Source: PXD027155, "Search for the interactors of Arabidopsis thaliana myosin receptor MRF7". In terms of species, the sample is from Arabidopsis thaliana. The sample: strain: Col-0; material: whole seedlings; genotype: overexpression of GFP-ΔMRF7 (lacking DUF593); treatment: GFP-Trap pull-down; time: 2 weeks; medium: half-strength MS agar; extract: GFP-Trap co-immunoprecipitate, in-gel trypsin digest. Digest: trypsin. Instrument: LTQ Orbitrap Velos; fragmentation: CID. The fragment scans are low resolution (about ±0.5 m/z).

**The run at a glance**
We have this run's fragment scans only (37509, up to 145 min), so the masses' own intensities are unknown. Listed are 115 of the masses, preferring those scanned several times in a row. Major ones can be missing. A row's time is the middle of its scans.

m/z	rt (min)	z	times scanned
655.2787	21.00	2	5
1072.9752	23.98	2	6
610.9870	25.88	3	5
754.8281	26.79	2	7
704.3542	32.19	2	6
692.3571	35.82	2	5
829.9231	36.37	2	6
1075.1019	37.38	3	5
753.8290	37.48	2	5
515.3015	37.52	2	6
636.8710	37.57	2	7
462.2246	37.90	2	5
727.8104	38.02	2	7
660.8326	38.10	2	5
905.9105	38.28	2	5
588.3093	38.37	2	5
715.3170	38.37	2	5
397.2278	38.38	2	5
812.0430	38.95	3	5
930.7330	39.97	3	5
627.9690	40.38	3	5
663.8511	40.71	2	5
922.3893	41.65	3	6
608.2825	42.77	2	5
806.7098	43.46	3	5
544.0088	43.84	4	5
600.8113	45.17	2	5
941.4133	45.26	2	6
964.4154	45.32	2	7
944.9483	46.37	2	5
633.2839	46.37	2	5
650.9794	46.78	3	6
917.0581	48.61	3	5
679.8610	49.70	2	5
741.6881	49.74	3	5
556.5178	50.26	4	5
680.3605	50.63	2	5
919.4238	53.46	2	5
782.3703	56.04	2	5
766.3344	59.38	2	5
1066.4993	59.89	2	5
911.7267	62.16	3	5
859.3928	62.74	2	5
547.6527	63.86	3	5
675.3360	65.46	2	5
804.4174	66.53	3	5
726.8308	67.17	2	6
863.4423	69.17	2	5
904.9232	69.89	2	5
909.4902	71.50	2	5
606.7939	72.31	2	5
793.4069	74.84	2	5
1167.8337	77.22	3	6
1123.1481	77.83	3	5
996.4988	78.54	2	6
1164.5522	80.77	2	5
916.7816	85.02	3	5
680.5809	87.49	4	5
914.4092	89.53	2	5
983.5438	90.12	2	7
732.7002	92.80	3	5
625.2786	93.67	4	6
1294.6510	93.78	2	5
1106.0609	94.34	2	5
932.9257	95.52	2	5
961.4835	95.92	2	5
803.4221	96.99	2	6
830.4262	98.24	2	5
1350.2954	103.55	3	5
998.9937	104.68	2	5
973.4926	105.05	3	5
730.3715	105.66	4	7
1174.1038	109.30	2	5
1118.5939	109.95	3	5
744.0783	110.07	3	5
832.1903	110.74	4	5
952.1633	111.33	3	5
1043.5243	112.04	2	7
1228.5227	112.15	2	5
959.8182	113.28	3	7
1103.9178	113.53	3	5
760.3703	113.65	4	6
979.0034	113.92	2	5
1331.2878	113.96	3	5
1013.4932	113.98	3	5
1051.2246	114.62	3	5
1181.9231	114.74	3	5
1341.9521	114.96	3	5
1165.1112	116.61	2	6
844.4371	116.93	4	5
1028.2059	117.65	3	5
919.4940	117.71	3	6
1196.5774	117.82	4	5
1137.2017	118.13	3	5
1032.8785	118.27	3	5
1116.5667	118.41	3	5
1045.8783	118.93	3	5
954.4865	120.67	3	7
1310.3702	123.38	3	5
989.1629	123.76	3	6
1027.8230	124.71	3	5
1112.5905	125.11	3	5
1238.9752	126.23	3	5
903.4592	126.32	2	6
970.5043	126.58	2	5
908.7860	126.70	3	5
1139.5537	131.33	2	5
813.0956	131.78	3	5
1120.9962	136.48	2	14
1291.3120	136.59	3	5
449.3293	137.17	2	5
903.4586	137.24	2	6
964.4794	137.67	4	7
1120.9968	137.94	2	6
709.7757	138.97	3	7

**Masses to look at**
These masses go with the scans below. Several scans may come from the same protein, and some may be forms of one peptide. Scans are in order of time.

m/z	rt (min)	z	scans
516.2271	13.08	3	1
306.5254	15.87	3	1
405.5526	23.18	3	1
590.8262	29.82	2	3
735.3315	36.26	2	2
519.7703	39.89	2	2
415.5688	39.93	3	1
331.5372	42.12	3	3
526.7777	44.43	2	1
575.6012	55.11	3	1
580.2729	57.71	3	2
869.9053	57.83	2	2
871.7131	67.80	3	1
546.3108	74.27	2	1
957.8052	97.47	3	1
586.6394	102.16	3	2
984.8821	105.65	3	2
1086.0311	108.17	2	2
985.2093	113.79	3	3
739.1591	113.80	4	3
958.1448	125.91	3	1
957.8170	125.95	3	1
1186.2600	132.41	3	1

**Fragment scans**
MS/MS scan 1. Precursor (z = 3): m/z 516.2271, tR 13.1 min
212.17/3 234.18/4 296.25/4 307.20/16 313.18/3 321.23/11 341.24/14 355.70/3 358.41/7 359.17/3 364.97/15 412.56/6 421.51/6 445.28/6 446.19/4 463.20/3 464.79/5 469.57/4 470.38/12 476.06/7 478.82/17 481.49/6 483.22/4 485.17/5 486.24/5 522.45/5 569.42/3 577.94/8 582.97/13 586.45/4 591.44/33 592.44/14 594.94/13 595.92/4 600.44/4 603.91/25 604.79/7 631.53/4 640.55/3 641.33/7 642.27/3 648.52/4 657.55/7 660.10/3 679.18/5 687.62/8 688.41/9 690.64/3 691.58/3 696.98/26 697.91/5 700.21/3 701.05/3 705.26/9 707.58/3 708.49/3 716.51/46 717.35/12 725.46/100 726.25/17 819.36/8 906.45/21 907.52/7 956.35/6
Interpreted peaks: b3 (212.17) | y2 (234.18) | b6++ (321.23) | b4 (341.24) | b7++ or y3 (364.97) | b9++ (478.82) | b5-H2O (486.24) | y9++ (522.45) | b11-H2O++ (582.97) | y5 (591.44) | y5 isotope (592.44) | y10-H2O++ (594.94) | y10++ (603.91) | b6 (641.33) | b6 isotope (642.27) | y12++ (696.98) | y6 (705.26) | y13-H2O++ (716.51) | y13++ (725.46) | y7 (819.36) | y8 (906.45) | y8 isotope (907.52) | b9 (956.35)
Best match: PGGEYHSNNPEMSK
Estimated confidence: 99%

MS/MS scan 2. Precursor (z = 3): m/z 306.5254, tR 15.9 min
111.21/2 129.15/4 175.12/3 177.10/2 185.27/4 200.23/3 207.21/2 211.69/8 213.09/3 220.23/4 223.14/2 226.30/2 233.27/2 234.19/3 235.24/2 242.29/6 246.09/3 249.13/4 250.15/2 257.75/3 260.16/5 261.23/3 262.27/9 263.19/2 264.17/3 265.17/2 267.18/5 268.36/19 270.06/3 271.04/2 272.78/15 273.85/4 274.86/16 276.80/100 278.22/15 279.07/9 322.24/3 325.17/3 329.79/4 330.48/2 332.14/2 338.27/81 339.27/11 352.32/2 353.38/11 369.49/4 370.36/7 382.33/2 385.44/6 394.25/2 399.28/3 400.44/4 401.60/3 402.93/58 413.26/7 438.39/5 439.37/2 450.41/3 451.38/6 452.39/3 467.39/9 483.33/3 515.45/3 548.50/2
Interpreted peaks: y1 (175.12) | b2 (242.29) | y4++ (274.86) | y2 (338.27) | b3-H2O (352.32) | b3-NH3 (353.38) | b3 (370.36) | y6++ (402.93) | y3 (451.38) | b4 (467.39) | y4 (548.50)
Best match: LKQPLYR
Estimated confidence: 99%

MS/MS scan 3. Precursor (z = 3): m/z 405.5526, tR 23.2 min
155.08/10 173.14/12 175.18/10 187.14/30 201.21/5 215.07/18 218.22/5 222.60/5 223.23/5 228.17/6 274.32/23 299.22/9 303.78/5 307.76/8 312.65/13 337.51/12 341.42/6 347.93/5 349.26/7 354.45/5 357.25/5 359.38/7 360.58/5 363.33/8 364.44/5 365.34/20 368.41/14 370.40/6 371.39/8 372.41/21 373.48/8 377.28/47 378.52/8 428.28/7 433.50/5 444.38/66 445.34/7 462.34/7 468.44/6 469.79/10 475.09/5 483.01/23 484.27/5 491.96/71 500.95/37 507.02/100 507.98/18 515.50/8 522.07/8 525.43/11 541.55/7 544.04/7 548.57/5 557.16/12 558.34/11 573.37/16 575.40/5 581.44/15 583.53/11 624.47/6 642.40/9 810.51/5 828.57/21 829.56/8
Interpreted peaks: y1 (175.18) | y2 (274.32) | b7++ (312.65) | y3-H2O (357.25) | b8-H2O++ (368.41) | b4 (371.39) | b8++ (377.28) | b5 (428.28) | y10-H2O++ (507.02) | y5-H2O (573.37) | b7 (624.47)
Best match: LAGEGVPESTVR
Estimated confidence: 85%
Not ruled out: LGGEGLPESTVR (confidence 15%)
More than one peptide fits the precursor and some of the fragments.

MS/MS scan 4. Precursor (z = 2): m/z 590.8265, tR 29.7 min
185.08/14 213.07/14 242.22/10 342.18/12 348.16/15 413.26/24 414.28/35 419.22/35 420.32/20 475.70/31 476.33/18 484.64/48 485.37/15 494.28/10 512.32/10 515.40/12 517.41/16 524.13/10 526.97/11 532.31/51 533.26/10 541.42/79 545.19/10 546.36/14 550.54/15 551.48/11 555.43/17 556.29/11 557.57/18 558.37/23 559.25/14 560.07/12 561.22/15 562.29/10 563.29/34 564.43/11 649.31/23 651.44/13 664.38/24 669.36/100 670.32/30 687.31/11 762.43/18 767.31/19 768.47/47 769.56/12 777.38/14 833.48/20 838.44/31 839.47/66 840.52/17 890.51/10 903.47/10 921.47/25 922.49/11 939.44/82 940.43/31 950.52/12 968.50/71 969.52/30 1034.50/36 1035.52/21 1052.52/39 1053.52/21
Interpreted peaks: b2 (242.22) | y4 (414.28) | b4 (517.41) | y9++ (526.97) | y6 (664.38) | b6 (767.31) | y7 (838.44) | b8-H2O (903.47) | b8 (921.47) | y8 (939.44) | y8 isotope (940.43) | b9 (1034.50) | y9 (1052.52) | y9 isotope (1053.52)
Best match: KLTC(pam)SYPGIK
Estimated confidence: 75%

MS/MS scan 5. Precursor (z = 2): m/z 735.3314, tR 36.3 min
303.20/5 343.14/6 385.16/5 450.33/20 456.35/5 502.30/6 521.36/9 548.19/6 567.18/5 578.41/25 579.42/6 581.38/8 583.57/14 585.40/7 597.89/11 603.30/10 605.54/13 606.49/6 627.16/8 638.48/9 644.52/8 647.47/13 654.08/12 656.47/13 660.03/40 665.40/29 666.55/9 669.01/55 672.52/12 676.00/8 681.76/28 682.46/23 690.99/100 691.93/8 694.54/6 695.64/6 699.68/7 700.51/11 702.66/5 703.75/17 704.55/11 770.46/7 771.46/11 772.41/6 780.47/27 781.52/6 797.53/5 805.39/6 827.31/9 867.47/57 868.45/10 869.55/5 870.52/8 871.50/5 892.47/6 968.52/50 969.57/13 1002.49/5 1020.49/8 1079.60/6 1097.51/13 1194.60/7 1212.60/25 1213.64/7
Interpreted peaks: y2 (303.20) | y3 (450.33) | b5 (502.30) | y4 (521.36) | y5 (578.41) | y5 isotope (579.42) | b6-H2O (585.40) | b6 (603.30) | y6-H2O or y12-H2O++ (647.47) | y12++ (656.47) | y6 (665.40) | y6 isotope (666.55) | y7 (780.47) | y7 isotope (781.52) | b8 (805.39) | y8 (867.47) | y8 isotope (868.45) | b9 (892.47) | y9 (968.52) | y9 isotope (969.57) | b11-H2O (1002.49) | b11 (1020.49) | y10-H2O (1079.60) | y10 (1097.51) | y11-H2O (1194.60) | y11 (1212.60) | y11 isotope (1213.64)
Best match: SAVDETSDSGAFQR
Estimated confidence: 99%

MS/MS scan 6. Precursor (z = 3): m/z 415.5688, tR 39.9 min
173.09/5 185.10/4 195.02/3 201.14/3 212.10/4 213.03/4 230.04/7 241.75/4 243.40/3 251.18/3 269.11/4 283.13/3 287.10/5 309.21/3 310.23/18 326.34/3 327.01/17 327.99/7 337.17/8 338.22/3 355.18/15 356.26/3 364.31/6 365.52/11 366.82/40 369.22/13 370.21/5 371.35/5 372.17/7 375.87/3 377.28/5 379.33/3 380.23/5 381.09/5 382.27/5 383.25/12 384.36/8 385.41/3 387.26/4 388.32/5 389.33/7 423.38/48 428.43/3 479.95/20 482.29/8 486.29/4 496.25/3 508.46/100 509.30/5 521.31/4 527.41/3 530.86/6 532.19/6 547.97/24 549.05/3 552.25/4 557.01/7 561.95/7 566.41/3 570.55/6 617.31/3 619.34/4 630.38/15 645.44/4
Interpreted peaks: no assignments
Best match: unknown

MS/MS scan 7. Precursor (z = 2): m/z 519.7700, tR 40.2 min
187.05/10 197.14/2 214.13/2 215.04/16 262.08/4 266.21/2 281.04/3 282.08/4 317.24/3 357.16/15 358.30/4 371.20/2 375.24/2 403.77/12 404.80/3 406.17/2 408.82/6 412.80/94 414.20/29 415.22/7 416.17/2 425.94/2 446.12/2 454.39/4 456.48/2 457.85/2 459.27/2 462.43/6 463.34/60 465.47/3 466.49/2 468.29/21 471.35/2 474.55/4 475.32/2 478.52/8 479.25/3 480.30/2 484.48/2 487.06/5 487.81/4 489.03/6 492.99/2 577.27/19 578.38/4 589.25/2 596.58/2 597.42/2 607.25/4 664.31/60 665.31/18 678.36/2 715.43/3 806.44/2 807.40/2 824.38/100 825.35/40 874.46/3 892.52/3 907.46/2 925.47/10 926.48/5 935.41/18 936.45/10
Interpreted peaks: a2 (187.05) | b2-H2O (197.14) | b2 (215.04) | y3 (317.24) | b3-H2O (357.16) | b3-H2O isotope (358.30) | b3 (375.24) | y7-H2O++ (403.77) | y7++ (412.80) | y4 (414.20) | y4 isotope (415.22) | y8++ (463.34) | y5 (577.27) | y5 isotope (578.38) | b5-H2O (607.25) | y6 (664.31) | y6 isotope (665.31) | y7 (824.38) | y7 isotope (825.35) | b8-H2O (874.46) | b8 (892.52) | y8-H2O (907.46) | y8 (925.47) | y8 isotope (926.48)
Best match: LTC(cam)SYPGIK
Estimated confidence: 99%

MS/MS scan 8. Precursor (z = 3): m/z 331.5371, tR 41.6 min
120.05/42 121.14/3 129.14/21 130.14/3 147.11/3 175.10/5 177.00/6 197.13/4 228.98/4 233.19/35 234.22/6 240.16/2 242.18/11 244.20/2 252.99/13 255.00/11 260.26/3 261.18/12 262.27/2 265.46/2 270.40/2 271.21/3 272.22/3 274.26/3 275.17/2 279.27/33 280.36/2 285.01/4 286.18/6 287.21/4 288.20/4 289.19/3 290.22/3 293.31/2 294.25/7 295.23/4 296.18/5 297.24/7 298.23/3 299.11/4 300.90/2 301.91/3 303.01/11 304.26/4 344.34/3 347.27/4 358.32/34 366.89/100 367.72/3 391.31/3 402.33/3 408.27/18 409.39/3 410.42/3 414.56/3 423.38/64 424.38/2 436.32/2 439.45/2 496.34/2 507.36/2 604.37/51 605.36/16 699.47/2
Interpreted peaks: Imm-F (120.05) | y1-H2O (129.14) | y1 (147.11) | a2 (233.19) | b2 (261.18) | y2 (294.25) | y5++ (303.01) | y6++ (366.89) | y3 (408.27) | y3 isotope (409.39) | y7++ (423.38) | y4 (507.36) | y5 (604.37) | y5 isotope (605.36) | b6 (699.47)
Best match: FLKPVNFK
Estimated confidence: 99%

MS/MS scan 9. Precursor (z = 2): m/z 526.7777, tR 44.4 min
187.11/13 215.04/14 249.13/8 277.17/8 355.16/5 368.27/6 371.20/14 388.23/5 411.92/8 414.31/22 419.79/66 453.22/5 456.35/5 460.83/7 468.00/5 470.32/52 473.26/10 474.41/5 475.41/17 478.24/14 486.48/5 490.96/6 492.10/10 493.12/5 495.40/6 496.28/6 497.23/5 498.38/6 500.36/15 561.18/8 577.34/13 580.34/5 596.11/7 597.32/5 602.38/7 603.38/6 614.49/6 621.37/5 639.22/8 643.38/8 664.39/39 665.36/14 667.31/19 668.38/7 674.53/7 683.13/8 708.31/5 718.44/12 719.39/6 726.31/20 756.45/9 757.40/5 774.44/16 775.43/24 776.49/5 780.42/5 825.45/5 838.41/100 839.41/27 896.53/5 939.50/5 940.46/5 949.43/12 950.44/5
Compared with scan 7, this peptide measures about 14.02 Da heavier. Shared peaks include scan 7's b2, y4, y5 and y6. Moved by the same mass, divided by the ion's charge: that scan's y7 to 838.41, y7++ to 419.79, y8 to 939.50, y8++ to 470.32.
Interpreted peaks: a2 (187.11) | b2 (215.04) | b3-H2O (371.20) | y4 (414.31) | y7++ (419.79) | y8++ (470.32) | y5 (577.34) | b5-H2O (621.37) | b5 (639.22) | y6 (664.39) | y6 isotope (665.36) | a6 (708.31) | b7-H2O (775.43) | b7-H2O isotope (776.49) | y7 (838.41) | y7 isotope (839.41) | y8 (939.50)
Best match: LTC(pam)SYPGIK
Estimated confidence: 75%

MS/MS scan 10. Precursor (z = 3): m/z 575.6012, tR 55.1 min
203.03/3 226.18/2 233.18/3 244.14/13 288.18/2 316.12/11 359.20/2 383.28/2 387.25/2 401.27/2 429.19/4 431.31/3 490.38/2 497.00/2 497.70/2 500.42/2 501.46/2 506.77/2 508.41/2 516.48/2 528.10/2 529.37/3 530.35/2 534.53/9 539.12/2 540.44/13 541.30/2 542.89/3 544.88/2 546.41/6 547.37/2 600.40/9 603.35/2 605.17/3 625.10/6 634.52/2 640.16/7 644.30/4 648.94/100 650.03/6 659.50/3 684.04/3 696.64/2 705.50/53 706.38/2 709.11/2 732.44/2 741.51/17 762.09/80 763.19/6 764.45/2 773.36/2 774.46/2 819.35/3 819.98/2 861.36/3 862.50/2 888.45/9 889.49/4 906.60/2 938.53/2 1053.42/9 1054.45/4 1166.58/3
Interpreted peaks: b2 (203.03) | y2-H2O (226.18) | y2 (244.14) | a3 (288.18) | b3 (316.12) | y7++ (387.25) | b4 (429.19) | y5 (529.37) | y10++ (600.40) | b11++ (634.52) | y6 (644.30) | y11++ (648.94) | b12++ (684.04) | y12++ (705.50) | b13++ (741.51) | y13++ (762.09) | y7 (773.36) | y14++ (819.35) | a9 (1053.42)
Best match: SDILPHC(cam)EEDAVDPK
Estimated confidence: 99%

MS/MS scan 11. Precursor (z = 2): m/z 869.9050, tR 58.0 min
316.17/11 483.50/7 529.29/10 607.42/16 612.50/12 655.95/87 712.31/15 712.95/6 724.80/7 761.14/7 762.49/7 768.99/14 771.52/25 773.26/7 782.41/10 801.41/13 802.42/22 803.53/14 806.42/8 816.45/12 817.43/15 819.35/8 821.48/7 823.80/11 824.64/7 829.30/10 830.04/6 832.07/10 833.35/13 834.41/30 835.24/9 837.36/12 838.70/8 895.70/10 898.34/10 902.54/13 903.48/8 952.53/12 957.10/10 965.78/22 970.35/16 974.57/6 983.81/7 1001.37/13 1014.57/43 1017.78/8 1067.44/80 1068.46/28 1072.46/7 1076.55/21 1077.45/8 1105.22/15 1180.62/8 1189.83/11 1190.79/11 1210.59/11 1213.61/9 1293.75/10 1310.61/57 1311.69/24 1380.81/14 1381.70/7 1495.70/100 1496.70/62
Against scan 10, this peptide measures about 14.01 Da heavier. Shared peaks include scan 10's b3 and y5. Shifted by that mass, divided by the ion's charge: scan 10's y10++ to 607.42, y11++ to 655.95, y13++ to 768.99.
Interpreted peaks: b3 (316.17) | y5 (529.29) | y10++ (607.42) | y11++ (655.95) | y13++ (768.99) | b7 (837.36) | y8 (902.54) | y8 isotope (903.48) | y9 (1076.55) | y9 isotope (1077.45) | b10 (1210.59) | y10 (1213.61) | y11 (1310.61) | y11 isotope (1311.69) | b12 (1380.81) | b12 isotope (1381.70) | b13 (1495.70) | b13 isotope (1496.70)
Best match: SDILPHC(pam)EEDAVDPK
Estimated confidence: 90%

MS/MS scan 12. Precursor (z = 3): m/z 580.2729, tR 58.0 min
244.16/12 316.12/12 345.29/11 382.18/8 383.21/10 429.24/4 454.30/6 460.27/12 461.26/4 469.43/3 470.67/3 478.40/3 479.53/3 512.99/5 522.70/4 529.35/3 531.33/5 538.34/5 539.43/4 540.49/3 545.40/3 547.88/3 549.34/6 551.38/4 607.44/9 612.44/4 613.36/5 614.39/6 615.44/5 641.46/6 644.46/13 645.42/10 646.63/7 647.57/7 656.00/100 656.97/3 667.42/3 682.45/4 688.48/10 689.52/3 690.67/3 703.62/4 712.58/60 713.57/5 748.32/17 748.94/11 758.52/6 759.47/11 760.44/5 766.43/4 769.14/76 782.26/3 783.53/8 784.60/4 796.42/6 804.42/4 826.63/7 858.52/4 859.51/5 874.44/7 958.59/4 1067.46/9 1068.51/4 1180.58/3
Interpreted peaks: y2 (244.16) | b3 (316.12) | b4 (429.24) | y5 (529.35) | y10++ (607.44) | b11++ (641.46) | y6 (644.46) | y11++ (656.00) | y12++ (712.58) | b13++ (748.32) | y13++ (769.14) | y14++ (826.63)
Best match: SDILPHC(cam)E(me)EDAVDPK
Estimated confidence: 45%
Not ruled out: SDILPHC(cam)EE(me)DAVDPK (confidence 45%)
Too few site-determining ions to place the modification firmly.

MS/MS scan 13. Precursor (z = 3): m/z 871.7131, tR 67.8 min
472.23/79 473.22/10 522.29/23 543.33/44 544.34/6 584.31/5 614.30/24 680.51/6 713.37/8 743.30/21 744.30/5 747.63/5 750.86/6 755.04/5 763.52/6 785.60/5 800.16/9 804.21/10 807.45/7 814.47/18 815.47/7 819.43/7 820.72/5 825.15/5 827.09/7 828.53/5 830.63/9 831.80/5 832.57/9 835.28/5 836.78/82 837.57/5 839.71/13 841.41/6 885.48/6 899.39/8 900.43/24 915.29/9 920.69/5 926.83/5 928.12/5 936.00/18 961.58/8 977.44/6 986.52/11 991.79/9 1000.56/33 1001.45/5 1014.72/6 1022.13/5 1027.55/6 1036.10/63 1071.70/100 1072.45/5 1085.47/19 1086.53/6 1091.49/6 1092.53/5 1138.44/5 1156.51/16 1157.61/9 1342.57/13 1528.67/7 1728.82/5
Interpreted peaks: y4 (472.23) | y4 isotope (473.22) | y5 (543.33) | y5 isotope (544.34) | b5 (584.31) | y6 (614.30) | b6 (713.37) | y7 (743.30) | y7 isotope (744.30) | b16++ (800.16) | y8 (814.47) | y8 isotope (815.47) | y9 (885.48) | b8 (899.39) | b18++ (900.43) | b19++ (936.00) | b20++ (1000.56) | b21++ (1036.10) | b22++ (1071.70) | b10 or y11 (1085.47) | b11-H2O (1138.44) | b11 (1156.51) | b11 isotope (1157.61) | b13 (1342.57) | b17 (1728.82)
Best match: VPEEEEGEGEAGEGEAEAAEAAPAER
Estimated confidence: 99%

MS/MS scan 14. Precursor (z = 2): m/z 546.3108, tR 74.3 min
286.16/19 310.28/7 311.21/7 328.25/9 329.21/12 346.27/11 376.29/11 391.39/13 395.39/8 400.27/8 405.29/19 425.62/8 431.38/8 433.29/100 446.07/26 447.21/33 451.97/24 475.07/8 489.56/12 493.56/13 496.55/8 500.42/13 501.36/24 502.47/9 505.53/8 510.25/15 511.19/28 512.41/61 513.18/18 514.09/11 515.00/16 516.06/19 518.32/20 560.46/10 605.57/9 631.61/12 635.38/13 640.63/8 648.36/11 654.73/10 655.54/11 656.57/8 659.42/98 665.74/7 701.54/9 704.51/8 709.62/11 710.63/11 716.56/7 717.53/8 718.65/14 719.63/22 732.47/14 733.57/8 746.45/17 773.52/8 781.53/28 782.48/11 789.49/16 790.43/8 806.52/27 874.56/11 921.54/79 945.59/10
Interpreted peaks: b3 (286.16) | y3-H2O (328.25) | y3-NH3 (329.21) | y3 (346.27) | a4 (405.29) | y4 or b4 (433.29) | y6 (659.42) | b7 (746.45) | y7-NH3 (789.49) | y7-NH3 isotope (790.43) | y7 (806.52) | b8 (874.56) | y8 (921.54) | b9 (945.59)
Best match: AVDFIISQAK
Estimated confidence: 99%

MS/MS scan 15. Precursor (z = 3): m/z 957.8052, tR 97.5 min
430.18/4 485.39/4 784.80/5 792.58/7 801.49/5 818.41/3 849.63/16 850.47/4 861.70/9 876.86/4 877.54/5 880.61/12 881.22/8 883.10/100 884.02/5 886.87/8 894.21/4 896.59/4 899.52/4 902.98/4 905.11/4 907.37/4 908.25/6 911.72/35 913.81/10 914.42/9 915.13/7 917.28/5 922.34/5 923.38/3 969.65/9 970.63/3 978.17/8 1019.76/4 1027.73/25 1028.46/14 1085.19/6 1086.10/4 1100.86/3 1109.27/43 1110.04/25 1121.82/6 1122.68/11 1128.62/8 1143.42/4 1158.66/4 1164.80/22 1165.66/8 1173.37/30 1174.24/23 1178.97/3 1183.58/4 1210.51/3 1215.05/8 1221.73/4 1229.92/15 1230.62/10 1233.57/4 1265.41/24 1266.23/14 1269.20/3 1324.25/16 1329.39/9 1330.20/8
Interpreted peaks: y4 (430.18) | y14++ (792.58) | b7 (818.41) | y15++ (849.63) | b8-H2O (899.52) | y16++ (913.81) | y9 (969.65) | y9 isotope (970.63) | y17++ (978.17) | y18++ (1027.73) | b9-NH3 (1028.46) | y19++ (1109.27) | y10 (1143.42) | y20++ (1173.37) | b21++ (1221.73) | y21++ (1229.92) | y22++ (1265.41) | y23++ (1329.39)
Best match: TLQALQYVQENPDEVC(pam)PAGWKPGEK
Estimated confidence: 85%

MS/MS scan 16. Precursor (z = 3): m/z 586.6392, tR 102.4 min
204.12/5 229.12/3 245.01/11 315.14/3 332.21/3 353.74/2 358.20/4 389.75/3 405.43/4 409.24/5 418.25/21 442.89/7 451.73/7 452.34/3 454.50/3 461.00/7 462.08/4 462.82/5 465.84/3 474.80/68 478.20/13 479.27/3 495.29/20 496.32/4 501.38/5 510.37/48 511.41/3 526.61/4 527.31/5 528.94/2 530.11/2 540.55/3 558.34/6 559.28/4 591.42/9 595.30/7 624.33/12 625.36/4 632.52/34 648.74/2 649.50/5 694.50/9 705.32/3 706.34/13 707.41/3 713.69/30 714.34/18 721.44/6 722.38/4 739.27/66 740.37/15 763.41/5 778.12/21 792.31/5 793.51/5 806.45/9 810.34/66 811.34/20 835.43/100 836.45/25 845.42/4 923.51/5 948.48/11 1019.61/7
Interpreted peaks: y7++ (405.43) | b7++ (418.25) | b9++ (510.37) | b11++ (632.52) | b6 or b12++ (706.34) | y6-NH3 (721.44) | b7 (835.43) | b7 isotope (836.45) | y8 (923.51)
Best match: FIKMDAENAPFFVTK
Estimated confidence: 95%

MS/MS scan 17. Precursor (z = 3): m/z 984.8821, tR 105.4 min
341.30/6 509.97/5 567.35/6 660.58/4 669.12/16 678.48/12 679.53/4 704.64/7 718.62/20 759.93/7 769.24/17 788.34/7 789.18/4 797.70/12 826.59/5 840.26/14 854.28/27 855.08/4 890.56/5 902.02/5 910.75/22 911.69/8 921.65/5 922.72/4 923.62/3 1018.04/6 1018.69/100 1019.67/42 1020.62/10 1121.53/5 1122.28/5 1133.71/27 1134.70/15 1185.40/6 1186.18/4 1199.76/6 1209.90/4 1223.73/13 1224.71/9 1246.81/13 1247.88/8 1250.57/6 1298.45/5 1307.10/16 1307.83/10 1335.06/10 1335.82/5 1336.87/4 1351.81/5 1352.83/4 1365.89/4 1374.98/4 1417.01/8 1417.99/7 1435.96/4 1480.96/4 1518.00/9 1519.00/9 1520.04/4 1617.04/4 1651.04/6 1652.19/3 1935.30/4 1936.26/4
Interpreted peaks: y3 (341.30) | y9++ (509.97) | b12++ (669.12) | y6-NH3 or b19+++ (678.48) | b13++ (718.62) | b14++ (769.24) | b15++ (797.70) | b16++ (854.28) | b17++ (910.75) | y8 (921.65) | y9 (1018.69) | y9 isotope (1019.67) | y10 (1133.71) | y10 isotope (1134.70) | y21++ (1185.40) | b11 (1199.76) | y11 (1246.81) | y11 isotope (1247.88) | b24++ (1307.10) | y24++ (1335.06) | y13 (1417.01) | y13 isotope (1417.99) | b13 (1435.96) | y14 (1518.00) | y14 isotope (1519.00) | y15 (1617.04)
Best match: NGIAVEKPIYNHVTGLLDPPELIQPPK
Estimated confidence: 99%

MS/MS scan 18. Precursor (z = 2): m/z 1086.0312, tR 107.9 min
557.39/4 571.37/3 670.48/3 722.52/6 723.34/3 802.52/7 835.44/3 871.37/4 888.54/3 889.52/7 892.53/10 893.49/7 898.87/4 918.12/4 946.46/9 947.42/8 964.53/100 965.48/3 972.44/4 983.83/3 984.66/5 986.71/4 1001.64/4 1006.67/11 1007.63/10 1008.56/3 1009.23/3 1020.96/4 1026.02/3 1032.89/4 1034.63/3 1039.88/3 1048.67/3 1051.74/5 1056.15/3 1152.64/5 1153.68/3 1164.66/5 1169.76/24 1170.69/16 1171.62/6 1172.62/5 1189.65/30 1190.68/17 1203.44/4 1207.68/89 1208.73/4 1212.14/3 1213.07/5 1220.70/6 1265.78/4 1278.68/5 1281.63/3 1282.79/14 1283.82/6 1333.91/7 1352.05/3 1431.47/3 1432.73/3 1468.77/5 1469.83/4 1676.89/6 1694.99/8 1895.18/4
Interpreted peaks: y6 (722.52) | y6 isotope (723.34) | y7 (835.44) | b7-NH3 (871.37) | b7 (888.54) | y8 (892.53) | y8 isotope (893.49) | b8-NH3 (984.66) | b8 (1001.64) | y9 (1006.67) | y10-NH3 (1152.64) | y10-NH3 isotope (1153.68) | b9 (1164.66) | y10 (1169.76) | y10 isotope (1170.69) | y11-NH3 (1265.78) | b10 (1278.68) | y11 (1282.79) | y11 isotope (1283.82) | y12 (1468.77) | y12 isotope (1469.83) | b14 (1676.89) | y14-NH3 (1694.99)
Best match: IDETNEWIYNGINNGVYR via the M+1 peak
Estimated confidence: 90%

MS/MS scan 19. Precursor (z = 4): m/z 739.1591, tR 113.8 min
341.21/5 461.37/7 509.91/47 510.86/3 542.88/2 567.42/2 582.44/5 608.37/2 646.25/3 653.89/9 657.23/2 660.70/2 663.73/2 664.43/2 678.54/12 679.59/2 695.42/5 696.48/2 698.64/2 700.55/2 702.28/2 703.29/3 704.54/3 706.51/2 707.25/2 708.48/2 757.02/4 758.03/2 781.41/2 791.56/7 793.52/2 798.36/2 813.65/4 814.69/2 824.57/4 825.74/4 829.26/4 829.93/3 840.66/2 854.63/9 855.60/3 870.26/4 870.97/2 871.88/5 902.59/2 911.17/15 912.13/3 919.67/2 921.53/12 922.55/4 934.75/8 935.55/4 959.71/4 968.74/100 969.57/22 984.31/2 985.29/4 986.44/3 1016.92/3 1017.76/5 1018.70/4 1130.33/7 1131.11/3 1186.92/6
Compared with scan 17, this peptide measures about 0.98 Da heavier. Shared peaks include that scan's b16++, b17++, y3, y8 and y9++.
Interpreted peaks: y3 (341.21) | y9++ (509.91) | y5 (582.44) | y6-NH3 or b19+++ (678.54) | y7 (824.57) | b16++ (854.63) | b17++ (911.17) | y8 (921.53) | y8 isotope (922.55) | y17++ (934.75) | b18++ (968.74) | b21++ (1130.33)
Best match: N(deam)GIAVEKPIYNHVTGLLDPPELIQPPK
Estimated confidence: 60%
Not ruled out: NGIAVEKPIYN(deam)HVTGLLDPPELIQPPK (confidence 25%)
Too few site-determining ions to place the modification firmly.

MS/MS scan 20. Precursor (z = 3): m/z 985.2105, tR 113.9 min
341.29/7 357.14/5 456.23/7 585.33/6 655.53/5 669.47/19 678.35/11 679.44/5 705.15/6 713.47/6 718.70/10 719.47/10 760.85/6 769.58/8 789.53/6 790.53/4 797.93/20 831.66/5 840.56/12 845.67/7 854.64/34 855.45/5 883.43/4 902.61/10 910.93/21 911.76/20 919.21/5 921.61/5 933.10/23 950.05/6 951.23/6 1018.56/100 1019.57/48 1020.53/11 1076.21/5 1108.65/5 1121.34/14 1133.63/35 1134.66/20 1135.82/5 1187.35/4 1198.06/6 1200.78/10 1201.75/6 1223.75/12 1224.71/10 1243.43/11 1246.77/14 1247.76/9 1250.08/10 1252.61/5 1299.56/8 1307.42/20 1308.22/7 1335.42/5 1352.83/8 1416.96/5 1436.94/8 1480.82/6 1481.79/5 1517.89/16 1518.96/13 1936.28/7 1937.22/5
Against scan 17, this peptide measures about 0.99 Da heavier. The peaks in common include that scan's b24++, y3, y8, y9, y10, y11, y13 and y14.
Interpreted peaks: y3 (341.29) | b5 (456.23) | b6 (585.33) | b12++ (669.47) | b7 (713.47) | b13++ (718.70) | b14++ (769.58) | b15++ (797.93) | b16-H2O++ (845.67) | b16++ (854.64) | b17++ (910.93) | y8 (921.61) | y9 (1018.56) | y9 isotope (1019.57) | y20++ or b21-H2O++ (1121.34) | y10 (1133.63) | y10 isotope (1134.66) | b11 (1200.78) | b11 isotope (1201.75) | b23++ (1243.43) | y11 (1246.77) | y11 isotope (1247.76) | y22++ (1250.08) | y23++ (1299.56) | b24++ (1307.42) | y13 (1416.96) | b13 (1436.94) | y14 (1517.89) | y14 isotope (1518.96)
Best match: N(deam)GIAVEKPIYNHVTGLLDPPELIQPPK
Estimated confidence: 95%

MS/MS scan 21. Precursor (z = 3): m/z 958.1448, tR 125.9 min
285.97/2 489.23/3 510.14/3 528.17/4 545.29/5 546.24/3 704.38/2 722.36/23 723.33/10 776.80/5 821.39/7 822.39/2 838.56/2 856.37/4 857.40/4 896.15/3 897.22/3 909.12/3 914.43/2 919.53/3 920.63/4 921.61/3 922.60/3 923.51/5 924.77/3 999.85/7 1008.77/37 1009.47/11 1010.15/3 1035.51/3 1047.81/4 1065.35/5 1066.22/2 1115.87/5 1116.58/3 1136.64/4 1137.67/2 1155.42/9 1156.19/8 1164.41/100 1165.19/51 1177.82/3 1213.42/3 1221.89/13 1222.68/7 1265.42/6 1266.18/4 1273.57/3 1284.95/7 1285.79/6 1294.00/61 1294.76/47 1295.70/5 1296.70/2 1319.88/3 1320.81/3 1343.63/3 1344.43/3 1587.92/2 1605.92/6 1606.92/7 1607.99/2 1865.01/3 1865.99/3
Interpreted peaks: b5 (545.29) | y6-H2O (704.38) | y6 (722.36) | y6 isotope (723.33) | y7 (821.39) | y7 isotope (822.39) | b8 (856.37) | b17++ (919.53) | y8 (920.63) | y8 isotope (921.61) | y18++ (1008.77) | y9 (1035.51) | y10 (1136.64) | y10 isotope (1137.67) | y21-H2O++ (1155.42) | y21++ (1164.41) | y22++ (1221.89) | y11 (1273.57) | y24++ (1294.00)
Best match: WVGSDPTLPAFLLN(deam)SHTDVVPFEDSK
Estimated confidence: 55%

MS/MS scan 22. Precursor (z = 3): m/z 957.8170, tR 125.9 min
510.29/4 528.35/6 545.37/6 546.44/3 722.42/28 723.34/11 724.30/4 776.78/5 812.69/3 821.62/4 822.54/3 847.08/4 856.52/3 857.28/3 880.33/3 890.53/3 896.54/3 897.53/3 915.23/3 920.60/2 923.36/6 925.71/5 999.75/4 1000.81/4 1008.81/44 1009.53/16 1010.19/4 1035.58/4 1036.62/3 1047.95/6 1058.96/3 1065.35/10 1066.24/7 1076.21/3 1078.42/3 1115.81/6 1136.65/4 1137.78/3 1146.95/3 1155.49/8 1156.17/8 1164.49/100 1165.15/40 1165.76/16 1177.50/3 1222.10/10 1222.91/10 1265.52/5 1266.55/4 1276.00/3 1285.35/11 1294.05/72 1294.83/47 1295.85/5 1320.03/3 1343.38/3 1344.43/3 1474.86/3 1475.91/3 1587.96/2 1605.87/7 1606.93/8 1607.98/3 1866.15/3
Interpreted peaks: b5 (545.37) | y6 (722.42) | y6 isotope (723.34) | b8 (856.52) | y8 (920.60) | y18++ (1008.81) | y9 (1035.58) | y9 isotope (1036.62) | y19++ (1065.35) | y10 (1136.65) | y10 isotope (1137.78) | y21++ (1164.49) | y22++ (1222.10) | y24++ (1294.05) | y25++ (1343.38) | y13 (1474.86) | y13 isotope (1475.91) | y14 (1587.96)
Best match: WVGSDPTLPAFLLNSHTDVVPFEDSK
Estimated confidence: 99%

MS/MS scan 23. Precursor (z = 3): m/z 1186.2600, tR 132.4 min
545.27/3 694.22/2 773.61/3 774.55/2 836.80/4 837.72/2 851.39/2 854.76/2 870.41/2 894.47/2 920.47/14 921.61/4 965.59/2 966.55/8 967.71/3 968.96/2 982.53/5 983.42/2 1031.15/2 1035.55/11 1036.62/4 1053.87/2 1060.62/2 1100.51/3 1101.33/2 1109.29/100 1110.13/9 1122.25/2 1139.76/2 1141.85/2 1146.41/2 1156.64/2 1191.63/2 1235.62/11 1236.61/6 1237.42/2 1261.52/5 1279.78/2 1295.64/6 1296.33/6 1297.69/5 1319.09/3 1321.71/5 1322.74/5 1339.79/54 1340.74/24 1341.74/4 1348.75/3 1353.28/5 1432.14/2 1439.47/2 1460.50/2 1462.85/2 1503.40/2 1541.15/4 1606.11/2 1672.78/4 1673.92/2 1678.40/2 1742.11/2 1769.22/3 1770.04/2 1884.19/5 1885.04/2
Interpreted peaks: y8 (920.47) | y8 isotope (921.61) | b11 (966.55) | b11 isotope (967.71) | y9 (1035.55) | y9 isotope (1036.62) | y20++ (1060.62) | y21++ (1109.29) | y11 (1235.62) | y11 isotope (1236.61) | y24++ (1295.64) | b14-H2O (1321.71) | b14-H2O isotope (1322.74) | b14 (1339.79) | b14 isotope (1340.74) | y12 (1348.75) | y25++ (1353.28) | y13 (1462.85) | y15 (1672.78) | y15 isotope (1673.92)
Best match: IGGGPLGEGLDPLYPGGAFDPLNLAEDPEAFSELK via the M+1 peak
Estimated confidence: 75%

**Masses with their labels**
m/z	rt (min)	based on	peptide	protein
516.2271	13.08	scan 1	PGGEYHSNNPEMSK	GLU1
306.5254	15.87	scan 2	LKQPLYR	ACLB-1 (or a close relative)
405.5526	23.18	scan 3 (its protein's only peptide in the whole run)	LAGEGVPESTVR	MAPKKK19 (A0A178UB74) (rests on one peptide)
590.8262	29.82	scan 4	KLTC(pam)SYPGIK (uncertain)	At1g32060, if the peptide is right
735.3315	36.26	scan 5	SAVDETSDSGAFQR	hypothetical protein (A0A7G2EZL9)
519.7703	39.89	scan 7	LTC(cam)SYPGIK	At1g32060
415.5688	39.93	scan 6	no label	-
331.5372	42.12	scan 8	FLKPVNFK	GLU1
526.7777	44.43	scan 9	LTC(pam)SYPGIK (uncertain)	At1g32060, if the peptide is right
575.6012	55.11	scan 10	SDILPHC(cam)EEDAVDPK	CSP41B
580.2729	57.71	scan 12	SDILPHC(cam)E(me)EDAVDPK (site uncertain)	CSP41B
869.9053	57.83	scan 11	SDILPHC(pam)EEDAVDPK	CSP41B
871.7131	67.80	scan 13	VPEEEEGEGEAGEGEAEAAEAAPAER	PAF1
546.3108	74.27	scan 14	AVDFIISQAK	F20D10.340
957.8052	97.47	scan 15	TLQALQYVQENPDEVC(pam)PAGWKPGEK	At5g06290
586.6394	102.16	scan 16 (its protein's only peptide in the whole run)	FIKMDAENAPFFVTK	PLP3B (rests on one peptide)
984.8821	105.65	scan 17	NGIAVEKPIYNHVTGLLDPPELIQPPK	At1g32060
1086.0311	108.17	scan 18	IDETNEWIYNGINNGVYR via the M+1 peak	hypothetical protein (A0A7G2EZL9)
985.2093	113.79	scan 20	N(deam)GIAVEKPIYNHVTGLLDPPELIQPPK	At1g32060
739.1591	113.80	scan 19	N(deam)GIAVEKPIYNHVTGLLDPPELIQPPK (site uncertain)	At1g32060
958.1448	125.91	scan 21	WVGSDPTLPAFLLN(deam)SHTDVVPFEDSK (uncertain)	F20D10.340, if the peptide is right
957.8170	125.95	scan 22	WVGSDPTLPAFLLNSHTDVVPFEDSK	F20D10.340
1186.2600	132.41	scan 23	IGGGPLGEGLDPLYPGGAFDPLNLAEDPEAFSELK via the M+1 peak (uncertain)	LHCB2.4 (or a close relative), if the peptide is right

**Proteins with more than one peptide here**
- Scans 1 and 8: 2 peptides of Ferredoxin-dependent glutamate synthase 1, chloroplastic/mitochondrial (GLU1, Q9ZNZ7). These scans cover residues 535-542 and 901-914 of its 1622 residues.
- Scans 5 and 18: 2 peptides of hypothetical protein (AT9943_LOCUS16128, A0A7G2EZL9). These scans cover residues 1377-1390 and 1549-1566 of its 1761 residues.
- Scans 7, 17, 19 and 20: 2 peptides of Phosphoribulokinase, chloroplastic (At1g32060, P25697). These scans cover residues 139-165 and 293-301 of its 395 residues. Scans 4 and 9 may belong here too.
- Scans 14 and 22: 2 peptides of N-acyl-aliphatic-L-amino acid amidohydrolase (F20D10.340, Q9SZM2). These scans cover residues 46-55 and 77-102 of its 753 residues. Scan 21 may belong here too.